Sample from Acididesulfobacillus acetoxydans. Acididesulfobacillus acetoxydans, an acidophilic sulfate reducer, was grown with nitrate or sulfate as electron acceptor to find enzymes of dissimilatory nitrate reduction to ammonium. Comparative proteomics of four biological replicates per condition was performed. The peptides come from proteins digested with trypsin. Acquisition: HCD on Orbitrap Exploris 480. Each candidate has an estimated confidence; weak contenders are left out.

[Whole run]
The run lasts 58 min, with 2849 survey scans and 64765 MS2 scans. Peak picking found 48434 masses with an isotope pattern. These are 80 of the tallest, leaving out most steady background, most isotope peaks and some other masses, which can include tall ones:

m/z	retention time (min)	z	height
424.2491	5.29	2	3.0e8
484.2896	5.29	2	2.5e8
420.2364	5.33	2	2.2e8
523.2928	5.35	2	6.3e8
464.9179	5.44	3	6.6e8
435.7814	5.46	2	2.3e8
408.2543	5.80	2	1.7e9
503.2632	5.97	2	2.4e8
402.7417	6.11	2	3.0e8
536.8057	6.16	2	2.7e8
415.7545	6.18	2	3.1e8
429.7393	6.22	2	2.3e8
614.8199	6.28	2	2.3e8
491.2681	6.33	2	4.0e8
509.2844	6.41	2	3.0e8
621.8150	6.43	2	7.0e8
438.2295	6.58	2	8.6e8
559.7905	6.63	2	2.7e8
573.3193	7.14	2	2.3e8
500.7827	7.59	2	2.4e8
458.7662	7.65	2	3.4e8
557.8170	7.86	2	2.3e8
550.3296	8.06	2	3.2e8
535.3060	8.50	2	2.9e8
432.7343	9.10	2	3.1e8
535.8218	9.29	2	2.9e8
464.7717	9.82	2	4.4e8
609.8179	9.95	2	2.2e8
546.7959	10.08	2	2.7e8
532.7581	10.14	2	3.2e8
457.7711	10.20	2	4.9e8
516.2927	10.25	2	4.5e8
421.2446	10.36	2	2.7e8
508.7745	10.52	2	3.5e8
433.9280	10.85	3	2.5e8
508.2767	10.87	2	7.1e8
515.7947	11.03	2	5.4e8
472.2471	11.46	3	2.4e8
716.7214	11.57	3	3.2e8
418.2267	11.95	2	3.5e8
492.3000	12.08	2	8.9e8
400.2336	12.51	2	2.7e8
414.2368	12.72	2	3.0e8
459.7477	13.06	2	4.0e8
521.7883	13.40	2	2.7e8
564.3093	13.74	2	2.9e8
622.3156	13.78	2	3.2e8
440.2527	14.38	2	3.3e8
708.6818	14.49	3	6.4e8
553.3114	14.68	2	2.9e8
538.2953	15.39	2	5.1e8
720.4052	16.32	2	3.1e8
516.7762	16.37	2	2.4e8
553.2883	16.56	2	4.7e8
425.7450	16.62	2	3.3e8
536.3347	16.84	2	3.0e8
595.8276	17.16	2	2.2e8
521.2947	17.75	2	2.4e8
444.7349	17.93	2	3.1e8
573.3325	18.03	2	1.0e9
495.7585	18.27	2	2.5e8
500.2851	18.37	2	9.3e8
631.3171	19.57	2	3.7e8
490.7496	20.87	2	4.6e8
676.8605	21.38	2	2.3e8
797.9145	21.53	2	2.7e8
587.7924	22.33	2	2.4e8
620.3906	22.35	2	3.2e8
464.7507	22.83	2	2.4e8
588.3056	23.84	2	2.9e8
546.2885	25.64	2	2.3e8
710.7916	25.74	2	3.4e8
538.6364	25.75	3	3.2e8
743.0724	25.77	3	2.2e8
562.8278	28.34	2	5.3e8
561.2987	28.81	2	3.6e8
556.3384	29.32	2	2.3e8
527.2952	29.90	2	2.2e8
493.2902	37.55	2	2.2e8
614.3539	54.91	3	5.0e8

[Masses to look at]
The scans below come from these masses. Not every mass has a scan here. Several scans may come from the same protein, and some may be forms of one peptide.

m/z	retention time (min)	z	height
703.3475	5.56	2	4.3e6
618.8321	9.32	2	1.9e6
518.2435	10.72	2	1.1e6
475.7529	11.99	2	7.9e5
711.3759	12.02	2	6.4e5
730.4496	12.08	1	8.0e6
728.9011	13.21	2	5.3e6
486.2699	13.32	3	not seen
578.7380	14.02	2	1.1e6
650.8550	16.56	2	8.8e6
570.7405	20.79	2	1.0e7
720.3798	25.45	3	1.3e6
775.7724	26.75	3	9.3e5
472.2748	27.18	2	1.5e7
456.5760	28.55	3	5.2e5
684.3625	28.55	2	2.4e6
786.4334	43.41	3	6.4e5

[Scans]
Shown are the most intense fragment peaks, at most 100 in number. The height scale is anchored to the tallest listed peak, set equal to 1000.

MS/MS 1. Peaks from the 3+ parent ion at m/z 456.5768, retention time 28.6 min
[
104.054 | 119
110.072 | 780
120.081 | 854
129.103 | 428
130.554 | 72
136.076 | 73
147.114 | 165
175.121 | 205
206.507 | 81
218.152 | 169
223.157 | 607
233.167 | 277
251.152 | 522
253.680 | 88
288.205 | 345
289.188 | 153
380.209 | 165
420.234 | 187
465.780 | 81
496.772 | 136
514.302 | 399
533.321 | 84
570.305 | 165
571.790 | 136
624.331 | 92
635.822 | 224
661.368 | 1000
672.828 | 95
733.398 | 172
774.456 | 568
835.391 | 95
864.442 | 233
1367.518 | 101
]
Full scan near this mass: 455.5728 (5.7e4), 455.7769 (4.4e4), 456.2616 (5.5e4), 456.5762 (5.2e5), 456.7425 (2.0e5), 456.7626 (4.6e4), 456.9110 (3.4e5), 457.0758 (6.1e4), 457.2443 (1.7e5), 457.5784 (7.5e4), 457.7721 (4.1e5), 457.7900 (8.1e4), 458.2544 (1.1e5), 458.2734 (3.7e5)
Top hit: FLDKMAELMAAK, confident
Source protein: RNA polymerase sigma factor 54 interaction domain protein (DEACI_0291, A0A8S0W9Y9)
Ions assigned: 147.114 y1 +K, 218.152 y2 +A, 289.188 y3 +A, 420.234 y4 +M, 533.321 y5 +L, 733.398 y7 +AE, 864.442 y8 +M, 496.772 y9²⁺ +K, 129.103 y1-H2O, 233.167 a2, 104.054 immonium M, 120.081 immonium F

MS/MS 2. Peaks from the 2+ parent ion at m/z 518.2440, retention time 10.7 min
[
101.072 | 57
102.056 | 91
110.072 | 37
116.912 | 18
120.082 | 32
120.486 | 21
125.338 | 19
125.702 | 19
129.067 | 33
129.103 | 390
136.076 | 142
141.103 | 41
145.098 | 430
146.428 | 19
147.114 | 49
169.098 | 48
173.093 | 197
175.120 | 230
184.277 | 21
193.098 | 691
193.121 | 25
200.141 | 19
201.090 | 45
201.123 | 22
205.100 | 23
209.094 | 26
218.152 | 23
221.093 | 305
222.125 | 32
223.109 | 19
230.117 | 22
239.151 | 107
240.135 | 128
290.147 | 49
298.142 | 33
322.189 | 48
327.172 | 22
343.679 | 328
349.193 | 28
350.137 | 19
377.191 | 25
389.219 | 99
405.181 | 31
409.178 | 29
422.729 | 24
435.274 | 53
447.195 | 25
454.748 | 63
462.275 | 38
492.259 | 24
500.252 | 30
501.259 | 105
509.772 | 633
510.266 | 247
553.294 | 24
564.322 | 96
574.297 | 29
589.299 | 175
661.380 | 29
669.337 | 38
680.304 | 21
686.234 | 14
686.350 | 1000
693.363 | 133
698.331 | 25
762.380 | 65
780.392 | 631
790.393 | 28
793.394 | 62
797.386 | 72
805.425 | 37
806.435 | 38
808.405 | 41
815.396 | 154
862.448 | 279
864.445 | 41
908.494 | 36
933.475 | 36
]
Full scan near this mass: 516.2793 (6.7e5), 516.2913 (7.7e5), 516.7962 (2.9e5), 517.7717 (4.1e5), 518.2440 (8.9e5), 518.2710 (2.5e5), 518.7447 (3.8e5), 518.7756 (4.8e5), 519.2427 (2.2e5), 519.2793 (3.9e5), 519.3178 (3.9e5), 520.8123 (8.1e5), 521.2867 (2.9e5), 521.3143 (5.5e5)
Top hit: GYEPAEVDR, confident
Source protein: DivIVA family (DEACI_0171, A0A8S0X6X7)
Ions assigned: 175.120 y1 +R, 290.147 y2 +D, 389.219 y3 +V, 589.299 y5 +AE, 686.350 y6 +P, 343.679 y6²⁺, 815.396 y7 +E, 221.093 b2 +GY, 350.137 b3 +E, 447.195 b4 +P, 500.252 y4-H2O, 797.386 y7-H2O, 193.098 a2, 298.142 int(EPA), 102.056 immonium E, 136.076 immonium Y
Further peaks fit a co-eluting peptide: TAGGSAQLMAK, 2+, precursor 517.77. Ions: 147.114 y1, 173.093 b2, 218.152 y2, 230.117 b3, 349.193 y3, 462.275 y4, 805.425 y8, 862.448 y9

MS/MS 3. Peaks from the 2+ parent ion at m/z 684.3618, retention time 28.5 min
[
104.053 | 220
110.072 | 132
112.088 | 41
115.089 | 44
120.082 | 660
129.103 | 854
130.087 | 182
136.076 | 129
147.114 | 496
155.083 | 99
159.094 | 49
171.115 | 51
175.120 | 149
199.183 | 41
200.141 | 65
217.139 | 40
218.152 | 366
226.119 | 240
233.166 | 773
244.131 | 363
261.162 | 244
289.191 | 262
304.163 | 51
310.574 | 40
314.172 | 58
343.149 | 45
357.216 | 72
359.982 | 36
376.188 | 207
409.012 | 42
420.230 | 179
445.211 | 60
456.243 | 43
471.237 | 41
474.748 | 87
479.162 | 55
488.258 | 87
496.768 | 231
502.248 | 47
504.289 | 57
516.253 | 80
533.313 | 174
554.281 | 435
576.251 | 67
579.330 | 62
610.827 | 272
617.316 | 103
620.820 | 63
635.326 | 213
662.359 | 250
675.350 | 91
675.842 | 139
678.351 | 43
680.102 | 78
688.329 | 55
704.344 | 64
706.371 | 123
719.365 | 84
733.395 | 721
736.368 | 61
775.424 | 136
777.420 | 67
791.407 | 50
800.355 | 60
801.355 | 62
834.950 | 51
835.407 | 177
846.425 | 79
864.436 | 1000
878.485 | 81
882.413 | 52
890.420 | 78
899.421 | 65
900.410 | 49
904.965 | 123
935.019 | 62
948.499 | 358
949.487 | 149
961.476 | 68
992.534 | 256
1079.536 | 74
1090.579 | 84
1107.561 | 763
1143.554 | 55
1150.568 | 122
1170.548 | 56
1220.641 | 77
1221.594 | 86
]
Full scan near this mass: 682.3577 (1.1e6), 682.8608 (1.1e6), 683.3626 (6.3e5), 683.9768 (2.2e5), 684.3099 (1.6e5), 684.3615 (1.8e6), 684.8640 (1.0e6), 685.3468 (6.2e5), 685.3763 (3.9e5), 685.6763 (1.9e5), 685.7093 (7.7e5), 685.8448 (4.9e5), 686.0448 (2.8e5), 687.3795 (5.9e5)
Same neutral mass as scan 1, at another charge and at about the same time. The peaks in common include scan 1's y1, y2, y3, y4, y5, y7, y8 and y9²⁺.
Top hit: FLDKMAELMAAK, confident
Source protein: RNA polymerase sigma factor 54 interaction domain protein (DEACI_0291, A0A8S0W9Y9)
Ions assigned: 147.114 y1 +K, 218.152 y2 +A, 289.191 y3 +A, 420.230 y4 +M, 533.313 y5 +L, 662.359 y6 +E, 733.395 y7 +A, 864.436 y8 +M, 992.534 y9 +K, 496.768 y9²⁺, 1107.561 y10 +D, 554.281 y10²⁺, 1220.641 y11 +L, 610.827 y11²⁺, 261.162 b2 +FL, 376.188 b3 +D, 504.289 b4 +K, 635.326 b5 +M, 706.371 b6 +A, 835.407 b7 +E, 948.499 b8 +L, 474.748 b8²⁺, 1079.536 b9 +M, 1150.568 b10 +A, 1221.594 b11 +A, 129.103 y1-H2O, 130.087 y1-NH3, 200.141 y2-H2O, 846.425 y8-H2O, 488.258 y9-NH3²⁺, 617.316 b5-H2O, 233.166 a2, 675.350 p-H2O²⁺, 675.842 p-NH3²⁺, 244.131 int(DK), 314.172 int(AEL), 357.216 int(LDK), 445.211 int(MAEL), 104.053 immonium M, 120.082 immonium F

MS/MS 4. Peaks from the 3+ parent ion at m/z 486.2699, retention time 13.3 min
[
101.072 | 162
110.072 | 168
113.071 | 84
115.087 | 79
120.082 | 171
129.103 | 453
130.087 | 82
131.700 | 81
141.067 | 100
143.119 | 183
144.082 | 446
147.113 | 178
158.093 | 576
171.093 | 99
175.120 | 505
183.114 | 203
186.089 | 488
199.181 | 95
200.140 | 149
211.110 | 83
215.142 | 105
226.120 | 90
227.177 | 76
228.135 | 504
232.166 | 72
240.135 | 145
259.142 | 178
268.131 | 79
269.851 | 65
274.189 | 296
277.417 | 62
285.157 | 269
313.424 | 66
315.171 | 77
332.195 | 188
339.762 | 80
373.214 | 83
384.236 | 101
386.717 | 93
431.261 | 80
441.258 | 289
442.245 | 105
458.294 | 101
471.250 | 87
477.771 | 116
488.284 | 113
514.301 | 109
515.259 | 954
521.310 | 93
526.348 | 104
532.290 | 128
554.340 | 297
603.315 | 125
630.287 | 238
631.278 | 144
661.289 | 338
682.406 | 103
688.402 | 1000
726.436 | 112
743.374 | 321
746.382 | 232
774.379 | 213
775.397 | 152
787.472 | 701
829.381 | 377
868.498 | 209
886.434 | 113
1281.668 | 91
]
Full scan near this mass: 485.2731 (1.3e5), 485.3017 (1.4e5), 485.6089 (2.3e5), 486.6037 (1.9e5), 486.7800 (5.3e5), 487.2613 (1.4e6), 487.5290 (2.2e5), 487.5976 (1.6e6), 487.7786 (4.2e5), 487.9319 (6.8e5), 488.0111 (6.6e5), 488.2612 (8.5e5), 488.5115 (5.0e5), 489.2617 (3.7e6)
Top hit: RVQGIQATDVDVR, confident
Source protein: UPF0272 protein DICTH 1434 (DEACI_2547, A0A8S0XXN3)
Ions assigned: 175.120 y1 +R, 274.189 y2 +V, 488.284 y4 +VD, 603.315 y5 +D, 775.397 y7 +AT, 384.236 b3 +RVQ, 441.258 b4 +G, 554.340 b5 +I, 682.406 b6 +Q, 158.093 y1-NH3, 471.250 y4-NH3, 886.434 y8-NH3, 526.348 a5, 101.072 immonium Q

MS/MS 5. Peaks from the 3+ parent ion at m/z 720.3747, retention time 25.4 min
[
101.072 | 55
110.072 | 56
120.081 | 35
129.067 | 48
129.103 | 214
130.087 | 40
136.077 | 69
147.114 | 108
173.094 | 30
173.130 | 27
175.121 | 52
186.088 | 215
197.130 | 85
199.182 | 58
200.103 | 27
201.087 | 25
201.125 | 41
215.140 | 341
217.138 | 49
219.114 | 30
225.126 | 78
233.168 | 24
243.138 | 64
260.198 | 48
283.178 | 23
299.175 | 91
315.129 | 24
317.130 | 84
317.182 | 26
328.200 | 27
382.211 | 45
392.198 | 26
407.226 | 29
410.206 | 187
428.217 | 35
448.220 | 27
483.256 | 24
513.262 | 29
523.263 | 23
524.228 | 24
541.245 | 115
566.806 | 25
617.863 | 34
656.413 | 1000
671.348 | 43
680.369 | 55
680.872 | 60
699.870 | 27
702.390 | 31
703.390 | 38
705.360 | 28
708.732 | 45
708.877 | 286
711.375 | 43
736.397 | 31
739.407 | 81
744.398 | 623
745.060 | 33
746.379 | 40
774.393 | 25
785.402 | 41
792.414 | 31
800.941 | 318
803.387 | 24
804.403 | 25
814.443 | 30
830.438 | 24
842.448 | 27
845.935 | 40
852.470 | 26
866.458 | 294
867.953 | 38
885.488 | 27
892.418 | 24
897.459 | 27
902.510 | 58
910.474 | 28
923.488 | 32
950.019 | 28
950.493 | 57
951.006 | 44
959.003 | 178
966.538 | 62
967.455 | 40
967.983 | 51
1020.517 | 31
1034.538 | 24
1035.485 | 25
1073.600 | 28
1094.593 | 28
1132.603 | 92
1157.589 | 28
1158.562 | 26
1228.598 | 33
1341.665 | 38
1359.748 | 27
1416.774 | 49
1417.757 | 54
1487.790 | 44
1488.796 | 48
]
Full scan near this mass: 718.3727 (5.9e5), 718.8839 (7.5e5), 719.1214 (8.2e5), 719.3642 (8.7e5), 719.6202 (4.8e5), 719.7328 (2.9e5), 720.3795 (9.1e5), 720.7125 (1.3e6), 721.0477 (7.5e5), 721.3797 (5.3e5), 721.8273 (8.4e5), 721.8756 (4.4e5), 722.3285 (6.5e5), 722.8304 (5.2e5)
Top hit: EIGQMIAGGGLTETARENALK, fairly confident
Source protein: UPF0272 protein DICTH 1434 (DEACI_2547, A0A8S0XXN3)
Ions assigned: 147.114 y1 +K, 260.198 y2 +L, 902.510 y8, 1132.603 y10 +TE, 566.806 y10²⁺, 680.369 y13²⁺ +GGL, 708.877 y14²⁺ +G, 1487.790 y15 +A, 744.398 y15²⁺, 800.941 y16²⁺ +I, 866.458 y17²⁺ +M, 959.003 y19²⁺ +GQ, 243.138 b2 +EI, 428.217 b4 +GQ, 129.103 y1-H2O, 130.087 y1-NH3, 885.488 y8-NH3, 699.870 y14-H2O²⁺, 950.493 y19-NH3²⁺, 225.126 b2-H2O, 410.206 b4-H2O, 541.245 b5-H2O, 215.140 a2, 129.067 int(AG), 173.094 int(TA), 186.088 int(GQ), 299.175 int(IGQ), 315.129 int(ENA), 317.130 int(GQM), 101.072 immonium Q, 680.872 y13²⁺ iso1, 1488.796 y15 iso1

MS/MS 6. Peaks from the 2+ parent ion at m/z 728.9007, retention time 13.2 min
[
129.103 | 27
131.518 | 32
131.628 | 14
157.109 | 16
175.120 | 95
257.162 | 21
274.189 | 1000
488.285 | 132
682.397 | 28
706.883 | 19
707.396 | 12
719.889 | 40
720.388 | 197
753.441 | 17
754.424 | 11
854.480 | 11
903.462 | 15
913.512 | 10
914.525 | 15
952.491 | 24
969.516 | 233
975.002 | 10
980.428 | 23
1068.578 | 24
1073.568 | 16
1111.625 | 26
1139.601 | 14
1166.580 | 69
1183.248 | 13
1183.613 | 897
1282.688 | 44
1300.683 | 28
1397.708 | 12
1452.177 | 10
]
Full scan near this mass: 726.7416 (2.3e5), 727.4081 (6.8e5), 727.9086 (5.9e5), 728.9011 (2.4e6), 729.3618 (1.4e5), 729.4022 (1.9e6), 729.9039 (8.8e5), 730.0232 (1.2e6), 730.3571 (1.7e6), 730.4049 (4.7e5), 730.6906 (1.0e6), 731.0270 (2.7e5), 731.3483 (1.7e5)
Same neutral mass as scan 4, at another charge and at about the same time. Recurring here: that scan's b6, y1, y2 and y4.
Top hit: RVQGIQATDVDVR, confident
Source protein: UPF0272 protein DICTH 1434 (DEACI_2547, A0A8S0XXN3)
Ions assigned: 175.120 y1 +R, 274.189 y2 +V, 488.285 y4 +VD, 903.462 y8, 1073.568 y10 +GI, 1300.683 y12 +VQ, 682.397 b6, 753.441 b7 +A, 854.480 b8 +T, 969.516 b9 +D, 1068.578 b10 +V, 1183.613 b11 +D, 1282.688 b12 +V, 157.109 y1-H2O, 257.162 y2-NH3, 952.491 b9-NH3, 1166.580 b11-NH3, 719.889 p-H2O²⁺, 720.388 p-NH3²⁺

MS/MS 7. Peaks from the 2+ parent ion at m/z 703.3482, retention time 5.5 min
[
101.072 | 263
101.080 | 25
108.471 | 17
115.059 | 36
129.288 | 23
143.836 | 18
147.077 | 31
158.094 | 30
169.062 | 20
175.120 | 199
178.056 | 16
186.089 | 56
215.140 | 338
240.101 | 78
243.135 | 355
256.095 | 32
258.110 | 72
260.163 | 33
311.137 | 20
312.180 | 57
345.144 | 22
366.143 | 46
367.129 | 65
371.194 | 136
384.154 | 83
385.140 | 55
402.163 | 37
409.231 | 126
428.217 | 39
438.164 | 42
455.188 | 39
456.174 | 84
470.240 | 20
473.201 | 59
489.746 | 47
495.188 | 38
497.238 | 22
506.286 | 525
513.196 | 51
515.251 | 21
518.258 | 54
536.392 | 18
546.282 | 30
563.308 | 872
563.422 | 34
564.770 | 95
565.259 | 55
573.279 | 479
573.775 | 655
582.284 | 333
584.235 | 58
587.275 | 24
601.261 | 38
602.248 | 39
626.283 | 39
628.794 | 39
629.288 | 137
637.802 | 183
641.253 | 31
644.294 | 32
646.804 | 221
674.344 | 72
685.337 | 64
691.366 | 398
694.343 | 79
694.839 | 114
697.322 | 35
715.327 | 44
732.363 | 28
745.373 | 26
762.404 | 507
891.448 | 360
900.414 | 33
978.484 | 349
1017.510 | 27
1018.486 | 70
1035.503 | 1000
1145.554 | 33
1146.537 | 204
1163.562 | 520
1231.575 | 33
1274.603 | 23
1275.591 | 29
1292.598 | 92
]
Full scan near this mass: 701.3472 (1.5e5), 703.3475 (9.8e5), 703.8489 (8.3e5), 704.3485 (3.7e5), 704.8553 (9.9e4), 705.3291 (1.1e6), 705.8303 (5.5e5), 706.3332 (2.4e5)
Top hit: IEQGSEAQGPPHR, confident
Source protein: UPF0272 protein DICTH 1434 (DEACI_2547, A0A8S0XXN3)
Ions assigned: 175.120 y1 +R, 312.180 y2 +H, 409.231 y3 +P, 506.286 y4 +P, 563.308 y5 +G, 691.366 y6 +Q, 762.404 y7 +A, 891.448 y8 +E, 978.484 y9 +S, 489.746 y9²⁺, 1035.503 y10 +G, 518.258 y10²⁺, 1163.562 y11 +Q, 582.284 y11²⁺, 1292.598 y12 +E, 646.804 y12²⁺, 243.135 b2 +IE, 371.194 b3 +Q, 428.217 b4 +G, 515.251 b5 +S, 644.294 b6 +E, 715.327 b7 +A, 900.414 b9 +QG, 1231.575 b12 +PPH, 158.094 y1-NH3, 546.282 y5-NH3, 674.344 y6-NH3, 745.373 y7-NH3, 1018.486 y10-NH3, 1145.554 y11-H2O, 1146.537 y11-NH3, 573.279 y11-H2O²⁺, 573.775 y11-NH3²⁺, 1274.603 y12-H2O, 1275.591 y12-NH3, 637.802 y12-H2O²⁺, 497.238 b5-H2O, 626.283 b6-H2O, 697.322 b7-H2O, 215.140 a2, 694.343 p-H2O²⁺, 694.839 p-NH3²⁺, 186.089 int(QG), 240.101 int(EQ-H2O), 258.110 int(EQ), 345.144 int(GSEA), 402.163 int(EQGS), 101.072 immonium Q

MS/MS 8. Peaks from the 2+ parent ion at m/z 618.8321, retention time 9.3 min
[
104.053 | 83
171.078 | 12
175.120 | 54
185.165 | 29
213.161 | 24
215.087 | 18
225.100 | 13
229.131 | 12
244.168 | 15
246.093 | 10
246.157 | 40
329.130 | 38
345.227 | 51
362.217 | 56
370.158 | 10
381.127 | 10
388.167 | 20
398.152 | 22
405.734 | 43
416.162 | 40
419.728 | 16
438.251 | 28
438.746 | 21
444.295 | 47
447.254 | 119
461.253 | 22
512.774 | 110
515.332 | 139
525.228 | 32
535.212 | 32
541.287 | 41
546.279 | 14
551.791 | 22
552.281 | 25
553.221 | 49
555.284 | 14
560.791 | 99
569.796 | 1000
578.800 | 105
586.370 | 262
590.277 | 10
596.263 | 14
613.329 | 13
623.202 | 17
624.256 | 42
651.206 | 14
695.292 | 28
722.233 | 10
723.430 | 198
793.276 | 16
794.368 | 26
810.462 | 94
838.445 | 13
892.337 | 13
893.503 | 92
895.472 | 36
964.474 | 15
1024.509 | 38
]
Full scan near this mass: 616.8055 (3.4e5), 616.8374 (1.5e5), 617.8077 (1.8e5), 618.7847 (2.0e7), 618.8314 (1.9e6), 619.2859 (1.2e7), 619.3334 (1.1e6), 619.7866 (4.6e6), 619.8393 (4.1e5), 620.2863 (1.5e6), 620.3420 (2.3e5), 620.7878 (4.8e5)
Top hit: VLEGPQSGPQPK, leaning; or ADRSYGIQVAR selected as M+1, doubtful
Source protein: RNA polymerase sigma factor 54 interaction domain protein (DEACI_0291, A0A8S0W9Y9), if the peptide is right
Ions assigned under the best match: 244.168 y2 +PK, 613.329 y6, 838.445 y8 +PQ, 419.728 y8²⁺, 895.472 y9 +G, 1024.509 y10 +E, 213.161 b2 +VL, 560.791 y11-NH3²⁺, 185.165 a2

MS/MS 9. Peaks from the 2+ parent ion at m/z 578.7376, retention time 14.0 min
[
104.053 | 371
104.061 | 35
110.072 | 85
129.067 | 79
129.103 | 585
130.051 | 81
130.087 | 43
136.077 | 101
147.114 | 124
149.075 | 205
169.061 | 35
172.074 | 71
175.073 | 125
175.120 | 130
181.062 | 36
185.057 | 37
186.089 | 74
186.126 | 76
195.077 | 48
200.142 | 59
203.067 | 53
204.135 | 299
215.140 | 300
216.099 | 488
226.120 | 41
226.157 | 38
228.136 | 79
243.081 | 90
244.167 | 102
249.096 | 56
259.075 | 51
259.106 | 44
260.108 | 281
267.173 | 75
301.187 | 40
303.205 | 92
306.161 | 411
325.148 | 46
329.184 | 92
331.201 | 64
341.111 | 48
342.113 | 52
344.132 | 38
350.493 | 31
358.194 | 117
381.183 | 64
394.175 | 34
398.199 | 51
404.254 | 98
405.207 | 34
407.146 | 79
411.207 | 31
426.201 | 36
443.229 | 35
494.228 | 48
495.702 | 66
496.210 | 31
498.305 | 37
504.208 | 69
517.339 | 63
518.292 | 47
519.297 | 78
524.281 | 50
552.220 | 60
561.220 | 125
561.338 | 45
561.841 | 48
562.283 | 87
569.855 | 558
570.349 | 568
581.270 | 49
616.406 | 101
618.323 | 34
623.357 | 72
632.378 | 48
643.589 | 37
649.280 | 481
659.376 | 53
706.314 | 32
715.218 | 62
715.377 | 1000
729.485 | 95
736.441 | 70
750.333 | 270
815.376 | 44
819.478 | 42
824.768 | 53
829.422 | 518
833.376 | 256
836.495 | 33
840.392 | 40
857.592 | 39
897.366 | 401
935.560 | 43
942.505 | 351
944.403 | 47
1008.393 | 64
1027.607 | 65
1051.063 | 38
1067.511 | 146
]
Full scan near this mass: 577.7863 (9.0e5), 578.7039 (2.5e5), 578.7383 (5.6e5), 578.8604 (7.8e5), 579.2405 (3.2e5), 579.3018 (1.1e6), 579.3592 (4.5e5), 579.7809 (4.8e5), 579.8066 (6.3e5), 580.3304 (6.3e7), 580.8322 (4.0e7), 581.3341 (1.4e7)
Top hit: MQM(+15.99)TPMDMR, confident
Source protein: DivIVA family (DEACI_0171, A0A8S0X6X7)
Ions assigned: 175.120 y1 +R, 306.161 y2 +M, 552.220 y4 +MD, 649.280 y5 +P, 325.148 y5²⁺, 750.333 y6 +T, 897.366 y7 +M(+15.99), 260.108 b2 +MQ, 407.146 b3 +M(+15.99), 833.376 y7-CH4SO, 1008.393 y8-NH3, 504.208 y8-H2O²⁺, 243.081 b2-NH3, 344.132 int(PMD), 104.053 immonium M
Further peaks fit a co-eluting peptide: QGNKLVLTVGK, 2+, precursor 578.86. Ions: 147.114 y1, 186.089 b2, 204.135 y2, 303.205 y3, 404.254 y4, 517.339 y5, 616.406 y6, 857.592 y8

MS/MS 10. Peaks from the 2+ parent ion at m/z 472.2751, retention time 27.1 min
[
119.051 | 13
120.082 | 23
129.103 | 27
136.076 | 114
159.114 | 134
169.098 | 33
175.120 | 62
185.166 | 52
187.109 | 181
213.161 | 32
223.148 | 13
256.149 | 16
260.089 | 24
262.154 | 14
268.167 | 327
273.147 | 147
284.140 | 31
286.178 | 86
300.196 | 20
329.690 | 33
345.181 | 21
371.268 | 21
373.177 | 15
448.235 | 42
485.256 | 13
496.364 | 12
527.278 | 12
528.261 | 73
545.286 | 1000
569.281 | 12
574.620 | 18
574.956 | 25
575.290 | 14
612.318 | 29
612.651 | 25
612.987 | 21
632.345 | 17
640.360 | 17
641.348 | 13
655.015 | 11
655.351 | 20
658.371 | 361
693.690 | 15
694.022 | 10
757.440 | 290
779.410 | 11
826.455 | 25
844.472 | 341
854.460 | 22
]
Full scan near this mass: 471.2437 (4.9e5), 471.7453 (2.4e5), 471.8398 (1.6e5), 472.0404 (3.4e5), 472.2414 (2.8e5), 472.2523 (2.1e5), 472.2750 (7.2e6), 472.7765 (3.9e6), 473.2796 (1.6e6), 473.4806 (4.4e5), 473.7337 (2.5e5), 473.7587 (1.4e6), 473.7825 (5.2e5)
Top hit: VSVLPWSR, confident
Source protein: UPF0272 protein DICTH 1434 (DEACI_2547, A0A8S0XXN3)
Ions assigned: 175.120 y1 +R, 262.154 y2 +S, 448.235 y3 +W, 545.286 y4 +P, 273.147 y4²⁺, 658.371 y5 +L, 329.690 y5²⁺, 757.440 y6 +V, 844.472 y7 +S, 187.109 b2 +VS, 286.178 b3 +V, 527.278 y4-H2O, 528.261 y4-NH3, 640.360 y5-H2O, 641.348 y5-NH3, 826.455 y7-H2O, 169.098 b2-H2O, 268.167 b3-H2O, 159.114 a2, 185.166 int(VL-CO), 213.161 int(VL), 284.140 int(PW), 300.196 int(SVL)

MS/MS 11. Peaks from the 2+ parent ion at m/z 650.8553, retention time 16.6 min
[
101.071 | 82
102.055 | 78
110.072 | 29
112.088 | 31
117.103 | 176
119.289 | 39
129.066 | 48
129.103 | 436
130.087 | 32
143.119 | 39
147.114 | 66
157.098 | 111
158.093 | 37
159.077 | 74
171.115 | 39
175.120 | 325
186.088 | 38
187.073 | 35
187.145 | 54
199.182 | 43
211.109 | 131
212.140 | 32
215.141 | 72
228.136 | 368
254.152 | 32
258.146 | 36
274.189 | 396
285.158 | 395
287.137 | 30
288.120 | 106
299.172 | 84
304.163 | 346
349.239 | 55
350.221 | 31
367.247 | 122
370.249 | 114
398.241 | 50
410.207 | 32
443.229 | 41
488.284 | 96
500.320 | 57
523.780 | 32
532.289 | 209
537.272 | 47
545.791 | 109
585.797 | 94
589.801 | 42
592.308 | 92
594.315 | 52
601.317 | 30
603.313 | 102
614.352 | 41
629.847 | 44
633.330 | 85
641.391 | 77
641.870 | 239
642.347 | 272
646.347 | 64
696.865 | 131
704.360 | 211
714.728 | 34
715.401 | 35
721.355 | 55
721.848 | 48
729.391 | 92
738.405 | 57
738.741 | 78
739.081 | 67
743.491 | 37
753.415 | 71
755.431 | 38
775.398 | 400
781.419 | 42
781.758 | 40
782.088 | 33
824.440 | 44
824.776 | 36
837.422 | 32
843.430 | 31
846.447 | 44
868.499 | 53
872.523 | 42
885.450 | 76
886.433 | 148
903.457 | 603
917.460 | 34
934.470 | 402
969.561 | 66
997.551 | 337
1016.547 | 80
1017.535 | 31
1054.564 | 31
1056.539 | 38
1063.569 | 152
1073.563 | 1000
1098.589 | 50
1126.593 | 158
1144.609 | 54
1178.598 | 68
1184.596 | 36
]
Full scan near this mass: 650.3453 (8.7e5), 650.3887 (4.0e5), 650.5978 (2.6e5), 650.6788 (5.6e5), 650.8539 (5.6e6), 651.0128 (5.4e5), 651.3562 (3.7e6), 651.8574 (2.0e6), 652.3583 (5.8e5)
Compared with scan 6, the neutral mass is about 156.09 Da lighter. Shared peaks include scan 6's y1, y2, y4, y8 and y10.
Top hit: VQGIQATDVDVR, fairly confident
Source protein: UPF0272 protein DICTH 1434 (DEACI_2547, A0A8S0XXN3)
Ions assigned: 175.120 y1 +R, 274.189 y2 +V, 488.284 y4 +VD, 603.313 y5 +D, 704.360 y6 +T, 775.398 y7 +A, 903.457 y8 +Q, 1016.547 y9 +I, 1073.563 y10 +G, 601.317 y11²⁺ +Q, 228.136 b2 +VQ, 285.158 b3 +G, 398.241 b4 +I, 158.093 y1-NH3, 885.450 y8-H2O, 886.433 y8-NH3, 443.229 y8-H2O²⁺, 1056.539 y10-NH3, 1184.596 y11-NH3, 592.308 y11-H2O²⁺, 211.109 b2-NH3, 370.249 a4, 143.119 int(GI-CO), 171.115 int(GI), 186.088 int(QG), 288.120 int(ATD), 299.172 int(QGI), 101.071 immonium Q, 112.088 immonium R-NH3
Further peaks fit a co-eluting peptide: GVTGEITIDPNTHNPQKK, 3+, precursor 650.34. Ions: 147.114 y1, 157.098 b2, 258.146 b3, 500.320 y4, 1063.569 y9, 1178.598 y10

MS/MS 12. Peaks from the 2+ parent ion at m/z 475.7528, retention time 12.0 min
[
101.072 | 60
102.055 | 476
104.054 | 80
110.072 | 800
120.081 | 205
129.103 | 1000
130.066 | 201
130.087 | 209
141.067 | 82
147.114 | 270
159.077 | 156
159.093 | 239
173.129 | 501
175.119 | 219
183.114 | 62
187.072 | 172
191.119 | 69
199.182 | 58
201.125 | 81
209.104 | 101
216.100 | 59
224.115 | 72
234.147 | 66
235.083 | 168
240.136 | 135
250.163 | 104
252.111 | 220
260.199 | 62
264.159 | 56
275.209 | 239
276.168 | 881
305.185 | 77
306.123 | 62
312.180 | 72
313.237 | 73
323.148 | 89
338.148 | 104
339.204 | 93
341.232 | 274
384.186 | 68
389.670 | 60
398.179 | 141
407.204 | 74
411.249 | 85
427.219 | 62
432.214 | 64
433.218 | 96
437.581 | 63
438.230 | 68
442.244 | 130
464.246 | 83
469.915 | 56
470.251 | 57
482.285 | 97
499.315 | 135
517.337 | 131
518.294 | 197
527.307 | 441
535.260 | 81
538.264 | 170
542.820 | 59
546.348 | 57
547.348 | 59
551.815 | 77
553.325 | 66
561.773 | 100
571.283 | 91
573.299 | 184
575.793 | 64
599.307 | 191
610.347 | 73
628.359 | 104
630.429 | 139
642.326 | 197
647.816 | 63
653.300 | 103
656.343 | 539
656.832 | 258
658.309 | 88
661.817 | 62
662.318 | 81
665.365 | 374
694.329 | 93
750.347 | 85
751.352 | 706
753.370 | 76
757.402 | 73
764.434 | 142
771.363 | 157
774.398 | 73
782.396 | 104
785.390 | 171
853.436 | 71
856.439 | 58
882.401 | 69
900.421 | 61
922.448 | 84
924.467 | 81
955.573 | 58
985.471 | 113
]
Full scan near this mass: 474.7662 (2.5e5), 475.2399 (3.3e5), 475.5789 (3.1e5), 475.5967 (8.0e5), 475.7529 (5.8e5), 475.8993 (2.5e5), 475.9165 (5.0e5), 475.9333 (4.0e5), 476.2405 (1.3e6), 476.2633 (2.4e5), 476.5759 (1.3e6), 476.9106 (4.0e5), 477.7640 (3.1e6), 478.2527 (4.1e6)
Top hit: GEVFSGQVK, fairly confident
Source protein: RNA polymerase sigma factor 54 interaction domain protein (DEACI_0291, A0A8S0W9Y9)
Ions assigned: 147.114 y1 +K, 518.294 y5, 665.365 y6 +F, 764.434 y7 +V, 187.072 b2 +GE, 129.103 y1-H2O, 130.087 y1-NH3, 159.077 a2, 101.072 immonium Q, 102.055 immonium E, 120.081 immonium F
Further peaks fit a co-eluting peptide: RIAWEEAEHASK, 3+, precursor 476.24. Ions: 234.147 y2, 305.185 y3, 341.232 b3, 442.244 y4, 571.283 y5, 642.326 y6, 771.363 y7, 856.439 b7

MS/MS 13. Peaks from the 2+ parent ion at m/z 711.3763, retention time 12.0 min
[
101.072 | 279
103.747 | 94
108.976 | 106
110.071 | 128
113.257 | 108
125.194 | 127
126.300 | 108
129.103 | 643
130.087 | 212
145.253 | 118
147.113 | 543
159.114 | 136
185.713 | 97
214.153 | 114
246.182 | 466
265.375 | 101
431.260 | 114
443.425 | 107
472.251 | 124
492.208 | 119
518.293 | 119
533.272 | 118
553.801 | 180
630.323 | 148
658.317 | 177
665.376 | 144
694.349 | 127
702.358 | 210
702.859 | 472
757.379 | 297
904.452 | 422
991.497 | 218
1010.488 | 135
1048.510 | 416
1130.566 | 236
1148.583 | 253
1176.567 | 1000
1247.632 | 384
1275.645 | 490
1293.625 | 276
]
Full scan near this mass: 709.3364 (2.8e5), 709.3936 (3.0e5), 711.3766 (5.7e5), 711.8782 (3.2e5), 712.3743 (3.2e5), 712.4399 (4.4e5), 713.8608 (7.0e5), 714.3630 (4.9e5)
Compared with scan 12, the neutral mass is about 471.25 Da heavier. The peaks in common include scan 12's y1 and y5. Moved by the same mass: scan 12's b2 to 658.317 (b6 here).
Top hit: SVERGEVFSGQVK, confident
Source protein: RNA polymerase sigma factor 54 interaction domain protein (DEACI_0291, A0A8S0W9Y9)
Ions assigned: 147.113 y1 +K, 246.182 y2 +V, 431.260 y4 +GQ, 518.293 y5 +S, 553.801 y10²⁺, 472.251 b4, 658.317 b6 +GE, 757.379 b7 +V, 904.452 b8 +F, 991.497 b9 +S, 1048.510 b10 +G, 1176.567 b11 +Q, 1275.645 b12 +V, 129.103 y1-H2O, 130.087 y1-NH3, 159.114 a2, 630.323 a6, 702.358 p-H2O²⁺, 702.859 p-NH3²⁺, 101.072 immonium Q

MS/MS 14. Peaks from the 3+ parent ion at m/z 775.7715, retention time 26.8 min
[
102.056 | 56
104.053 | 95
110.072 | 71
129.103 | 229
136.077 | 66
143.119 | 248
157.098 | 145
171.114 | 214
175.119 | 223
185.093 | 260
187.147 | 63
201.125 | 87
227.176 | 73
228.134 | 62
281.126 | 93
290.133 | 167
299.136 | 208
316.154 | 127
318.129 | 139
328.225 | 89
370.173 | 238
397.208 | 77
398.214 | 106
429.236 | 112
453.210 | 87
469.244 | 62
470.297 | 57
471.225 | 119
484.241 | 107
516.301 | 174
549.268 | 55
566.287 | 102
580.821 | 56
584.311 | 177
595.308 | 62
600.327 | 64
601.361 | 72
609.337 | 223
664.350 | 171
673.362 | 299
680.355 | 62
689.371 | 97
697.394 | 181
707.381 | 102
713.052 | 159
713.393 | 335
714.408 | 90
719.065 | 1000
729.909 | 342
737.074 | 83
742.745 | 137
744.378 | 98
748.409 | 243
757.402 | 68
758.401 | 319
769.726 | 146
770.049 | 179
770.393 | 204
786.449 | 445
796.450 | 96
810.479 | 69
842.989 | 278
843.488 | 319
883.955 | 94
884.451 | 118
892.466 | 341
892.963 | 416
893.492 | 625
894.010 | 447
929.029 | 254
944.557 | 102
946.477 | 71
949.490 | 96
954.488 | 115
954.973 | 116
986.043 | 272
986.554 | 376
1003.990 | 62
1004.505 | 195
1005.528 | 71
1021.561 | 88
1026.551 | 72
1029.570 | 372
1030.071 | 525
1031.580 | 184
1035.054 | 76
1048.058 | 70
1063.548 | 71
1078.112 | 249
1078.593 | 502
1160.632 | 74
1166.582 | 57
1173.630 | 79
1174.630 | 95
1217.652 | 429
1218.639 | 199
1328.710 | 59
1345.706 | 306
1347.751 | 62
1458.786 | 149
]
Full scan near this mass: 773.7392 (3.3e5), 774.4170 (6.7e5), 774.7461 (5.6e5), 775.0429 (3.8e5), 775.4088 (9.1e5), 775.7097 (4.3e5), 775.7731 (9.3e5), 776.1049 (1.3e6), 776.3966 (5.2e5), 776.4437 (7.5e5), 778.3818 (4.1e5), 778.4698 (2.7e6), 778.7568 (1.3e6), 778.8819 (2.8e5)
Top hit: VAPSNATLLIQGESGTGKELLAR, confident
Source protein: RNA polymerase sigma factor 54 interaction domain protein (DEACI_0291, A0A8S0W9Y9)
Ions assigned: 175.119 y1 +R, 601.361 y5, 944.557 y9, 1031.580 y10 +S, 516.301 y10²⁺, 1160.632 y11 +E, 580.821 y11²⁺, 1217.652 y12 +G, 609.337 y12²⁺, 1345.706 y13 +Q, 673.362 y13²⁺, 1458.786 y14 +I, 729.909 y14²⁺, 786.449 y15²⁺ +L, 842.989 y16²⁺ +L, 893.492 y17²⁺ +T, 929.029 y18²⁺ +A, 986.043 y19²⁺ +N, 1029.570 y20²⁺ +S, 719.065 y21³⁺ +P, 742.745 y22³⁺ +A, 171.114 b2 +VA, 469.244 b5 +PSN, 600.327 y12-H2O²⁺, 664.350 y13-H2O²⁺, 143.119 a2, 281.126 int(PSN-H2O), 299.136 int(PSN), 328.225 int(TLL), 370.173 int(APSN), 471.225 int(PSNAT), 584.311 int(PSNATL), 102.056 immonium E, 843.488 y16²⁺ iso1, 1030.071 y20²⁺ iso1

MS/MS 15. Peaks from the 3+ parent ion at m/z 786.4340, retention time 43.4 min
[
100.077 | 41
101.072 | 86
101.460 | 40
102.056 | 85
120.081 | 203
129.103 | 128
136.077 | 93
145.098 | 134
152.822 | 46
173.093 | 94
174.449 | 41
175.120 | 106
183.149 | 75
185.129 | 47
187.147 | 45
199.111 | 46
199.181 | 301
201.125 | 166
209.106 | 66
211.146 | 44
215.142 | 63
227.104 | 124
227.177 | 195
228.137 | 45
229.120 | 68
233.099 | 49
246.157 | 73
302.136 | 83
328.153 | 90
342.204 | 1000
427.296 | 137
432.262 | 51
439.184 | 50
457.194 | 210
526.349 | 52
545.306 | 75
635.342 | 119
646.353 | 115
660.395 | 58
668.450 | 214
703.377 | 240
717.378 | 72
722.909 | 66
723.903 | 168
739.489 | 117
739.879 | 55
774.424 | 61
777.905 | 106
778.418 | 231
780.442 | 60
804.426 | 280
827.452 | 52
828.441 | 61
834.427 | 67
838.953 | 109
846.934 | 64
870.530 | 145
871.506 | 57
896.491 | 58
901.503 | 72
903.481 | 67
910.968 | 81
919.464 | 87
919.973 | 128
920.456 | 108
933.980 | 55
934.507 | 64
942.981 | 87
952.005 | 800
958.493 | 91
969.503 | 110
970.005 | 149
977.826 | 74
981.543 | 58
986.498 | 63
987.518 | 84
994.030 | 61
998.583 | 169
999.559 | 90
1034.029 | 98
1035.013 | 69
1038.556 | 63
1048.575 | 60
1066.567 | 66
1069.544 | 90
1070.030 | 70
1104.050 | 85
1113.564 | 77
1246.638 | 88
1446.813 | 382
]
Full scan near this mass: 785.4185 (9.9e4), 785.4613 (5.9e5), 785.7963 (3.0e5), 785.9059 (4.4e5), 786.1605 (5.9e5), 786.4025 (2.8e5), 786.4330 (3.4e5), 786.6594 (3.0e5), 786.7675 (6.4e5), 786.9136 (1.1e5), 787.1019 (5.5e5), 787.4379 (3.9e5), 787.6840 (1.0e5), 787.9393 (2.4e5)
Top hit: LLDIPETEPSTLFQLLDEKR, confident
Source protein: RNA polymerase sigma factor 54 interaction domain protein (DEACI_0291, A0A8S0W9Y9)
Ions assigned: 175.120 y1 +R, 432.262 y3 +EK, 901.503 y7, 1048.575 y8 +F, 1446.813 y12, 723.903 y12²⁺, 838.953 y14²⁺ +TE, 903.481 y15²⁺ +E, 952.005 y16²⁺ +P, 227.177 b2 +LL, 342.204 b3 +D, 942.981 y16-H2O²⁺, 1113.564 y19-H2O²⁺, 199.181 a2, 780.442 p-H2O³⁺, 328.153 int(PET), 457.194 int(PETE), 101.072 immonium Q, 102.056 immonium E, 120.081 immonium F
Further peaks fit a co-eluting peptide: TAEVELDEAHRLIMTQVEASLTGTGLEAR, 4+, precursor 785.91. Ions: 173.093 b2, 246.157 y2, 302.136 b3, 545.306 y5, 646.353 y6, 703.377 y7, 804.426 y8

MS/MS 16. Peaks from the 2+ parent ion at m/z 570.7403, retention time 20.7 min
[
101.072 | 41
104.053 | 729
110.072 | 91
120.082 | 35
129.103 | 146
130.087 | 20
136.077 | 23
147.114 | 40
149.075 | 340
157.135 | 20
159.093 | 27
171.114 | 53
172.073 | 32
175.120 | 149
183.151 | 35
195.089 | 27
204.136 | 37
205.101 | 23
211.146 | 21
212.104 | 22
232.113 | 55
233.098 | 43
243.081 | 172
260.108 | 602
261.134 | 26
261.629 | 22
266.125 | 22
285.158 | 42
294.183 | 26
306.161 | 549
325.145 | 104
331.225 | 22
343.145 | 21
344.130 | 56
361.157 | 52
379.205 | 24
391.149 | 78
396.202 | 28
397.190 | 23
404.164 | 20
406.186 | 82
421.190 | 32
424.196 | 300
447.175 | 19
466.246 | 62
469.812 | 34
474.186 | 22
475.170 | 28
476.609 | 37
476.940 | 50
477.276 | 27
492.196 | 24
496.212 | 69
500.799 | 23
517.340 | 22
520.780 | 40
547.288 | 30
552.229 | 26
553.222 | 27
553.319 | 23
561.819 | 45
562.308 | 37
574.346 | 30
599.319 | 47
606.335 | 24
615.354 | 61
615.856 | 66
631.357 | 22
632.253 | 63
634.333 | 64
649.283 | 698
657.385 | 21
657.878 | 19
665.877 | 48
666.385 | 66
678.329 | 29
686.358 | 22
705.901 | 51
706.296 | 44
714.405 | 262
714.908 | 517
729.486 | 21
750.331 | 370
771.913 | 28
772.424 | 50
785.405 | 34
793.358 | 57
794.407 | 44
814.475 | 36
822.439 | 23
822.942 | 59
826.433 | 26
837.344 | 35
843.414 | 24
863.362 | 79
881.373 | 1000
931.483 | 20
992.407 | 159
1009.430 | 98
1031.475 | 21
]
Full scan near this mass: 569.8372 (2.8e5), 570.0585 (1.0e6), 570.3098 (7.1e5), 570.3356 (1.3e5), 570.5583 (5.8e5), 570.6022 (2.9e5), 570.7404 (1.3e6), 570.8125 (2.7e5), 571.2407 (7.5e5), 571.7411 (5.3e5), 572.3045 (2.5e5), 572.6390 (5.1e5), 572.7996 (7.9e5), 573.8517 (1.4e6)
Against scan 9, the neutral mass is about 15.99 Da lighter. Recurring here: scan 9's b2, y1, y2, y4, y5, y5²⁺ and y6. Moved by the same mass: scan 9's b3 to 391.149, y7 to 881.373.
Top hit: MQMTPMDMR, confident
Source protein: DivIVA family (DEACI_0171, A0A8S0X6X7)
Ions assigned: 175.120 y1 +R, 306.161 y2 +M, 421.190 y3 +D, 552.229 y4 +M, 649.283 y5 +P, 325.145 y5²⁺, 750.331 y6 +T, 881.373 y7 +M, 1009.430 y8 +Q, 260.108 b2 +MQ, 391.149 b3 +M, 492.196 b4 +T, 404.164 y3-NH3, 632.253 y5-NH3, 863.362 y7-H2O, 992.407 y8-NH3, 496.212 y8-H2O²⁺, 243.081 b2-NH3, 474.186 b4-H2O, 475.170 b4-NH3, 232.113 a2, 205.101 int(MT-CO), 233.098 int(MT), 343.145 int(QMT-H2O), 344.130 int(PMD), 361.157 int(QMT), 101.072 immonium Q, 104.053 immonium M

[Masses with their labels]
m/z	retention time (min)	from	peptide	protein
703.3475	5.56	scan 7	IEQGSEAQGPPHR	UPF0272 protein DICTH 1434 (A0A8S0XXN3)
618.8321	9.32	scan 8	VLEGPQSGPQPK (uncertain)	RNA polymerase sigma factor 54 interaction domain protein (A0A8S0W9Y9), if the peptide is right
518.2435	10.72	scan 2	GYEPAEVDR	DivIVA family (A0A8S0X6X7)
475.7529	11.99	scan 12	GEVFSGQVK	RNA polymerase sigma factor 54 interaction domain protein (A0A8S0W9Y9)
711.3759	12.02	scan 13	SVERGEVFSGQVK	RNA polymerase sigma factor 54 interaction domain protein (A0A8S0W9Y9)
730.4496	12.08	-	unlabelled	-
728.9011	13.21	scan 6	RVQGIQATDVDVR	UPF0272 protein DICTH 1434 (A0A8S0XXN3)
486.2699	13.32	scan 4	RVQGIQATDVDVR	UPF0272 protein DICTH 1434 (A0A8S0XXN3)
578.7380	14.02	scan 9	MQM(+15.99)TPMDMR	DivIVA family (A0A8S0X6X7)
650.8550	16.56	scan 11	VQGIQATDVDVR	UPF0272 protein DICTH 1434 (A0A8S0XXN3)
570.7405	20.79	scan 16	MQMTPMDMR	DivIVA family (A0A8S0X6X7)
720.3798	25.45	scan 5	EIGQMIAGGGLTETARENALK	UPF0272 protein DICTH 1434 (A0A8S0XXN3)
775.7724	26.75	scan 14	VAPSNATLLIQGESGTGKELLAR	RNA polymerase sigma factor 54 interaction domain protein (A0A8S0W9Y9)
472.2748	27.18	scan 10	VSVLPWSR	UPF0272 protein DICTH 1434 (A0A8S0XXN3)
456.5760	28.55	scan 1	FLDKMAELMAAK	RNA polymerase sigma factor 54 interaction domain protein (A0A8S0W9Y9)
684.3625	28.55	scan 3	FLDKMAELMAAK	RNA polymerase sigma factor 54 interaction domain protein (A0A8S0W9Y9)
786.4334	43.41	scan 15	LLDIPETEPSTLFQLLDEKR	RNA polymerase sigma factor 54 interaction domain protein (A0A8S0W9Y9)

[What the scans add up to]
- Scans 1, 3, 12, 13, 14 and 15: 5 peptides of RNA polymerase sigma factor 54 interaction domain protein (DEACI_0291, A0A8S0W9Y9). These scans cover residues 129-140, 187-206, 210-222 and 292-314 of its 589 residues. Scan 8 may belong here too.
- Scans 2, 9 and 16: 2 peptides of DivIVA family (DEACI_0171, A0A8S0X6X7). These scans cover residues 1-9 and 19-27 of its 153 residues.
- Scans 4, 5, 6, 7, 10 and 11: 5 peptides of UPF0272 protein DICTH 1434 (DEACI_2547, A0A8S0XXN3). These scans cover residues 51-76, 80-100 and 151-158 of its 241 residues.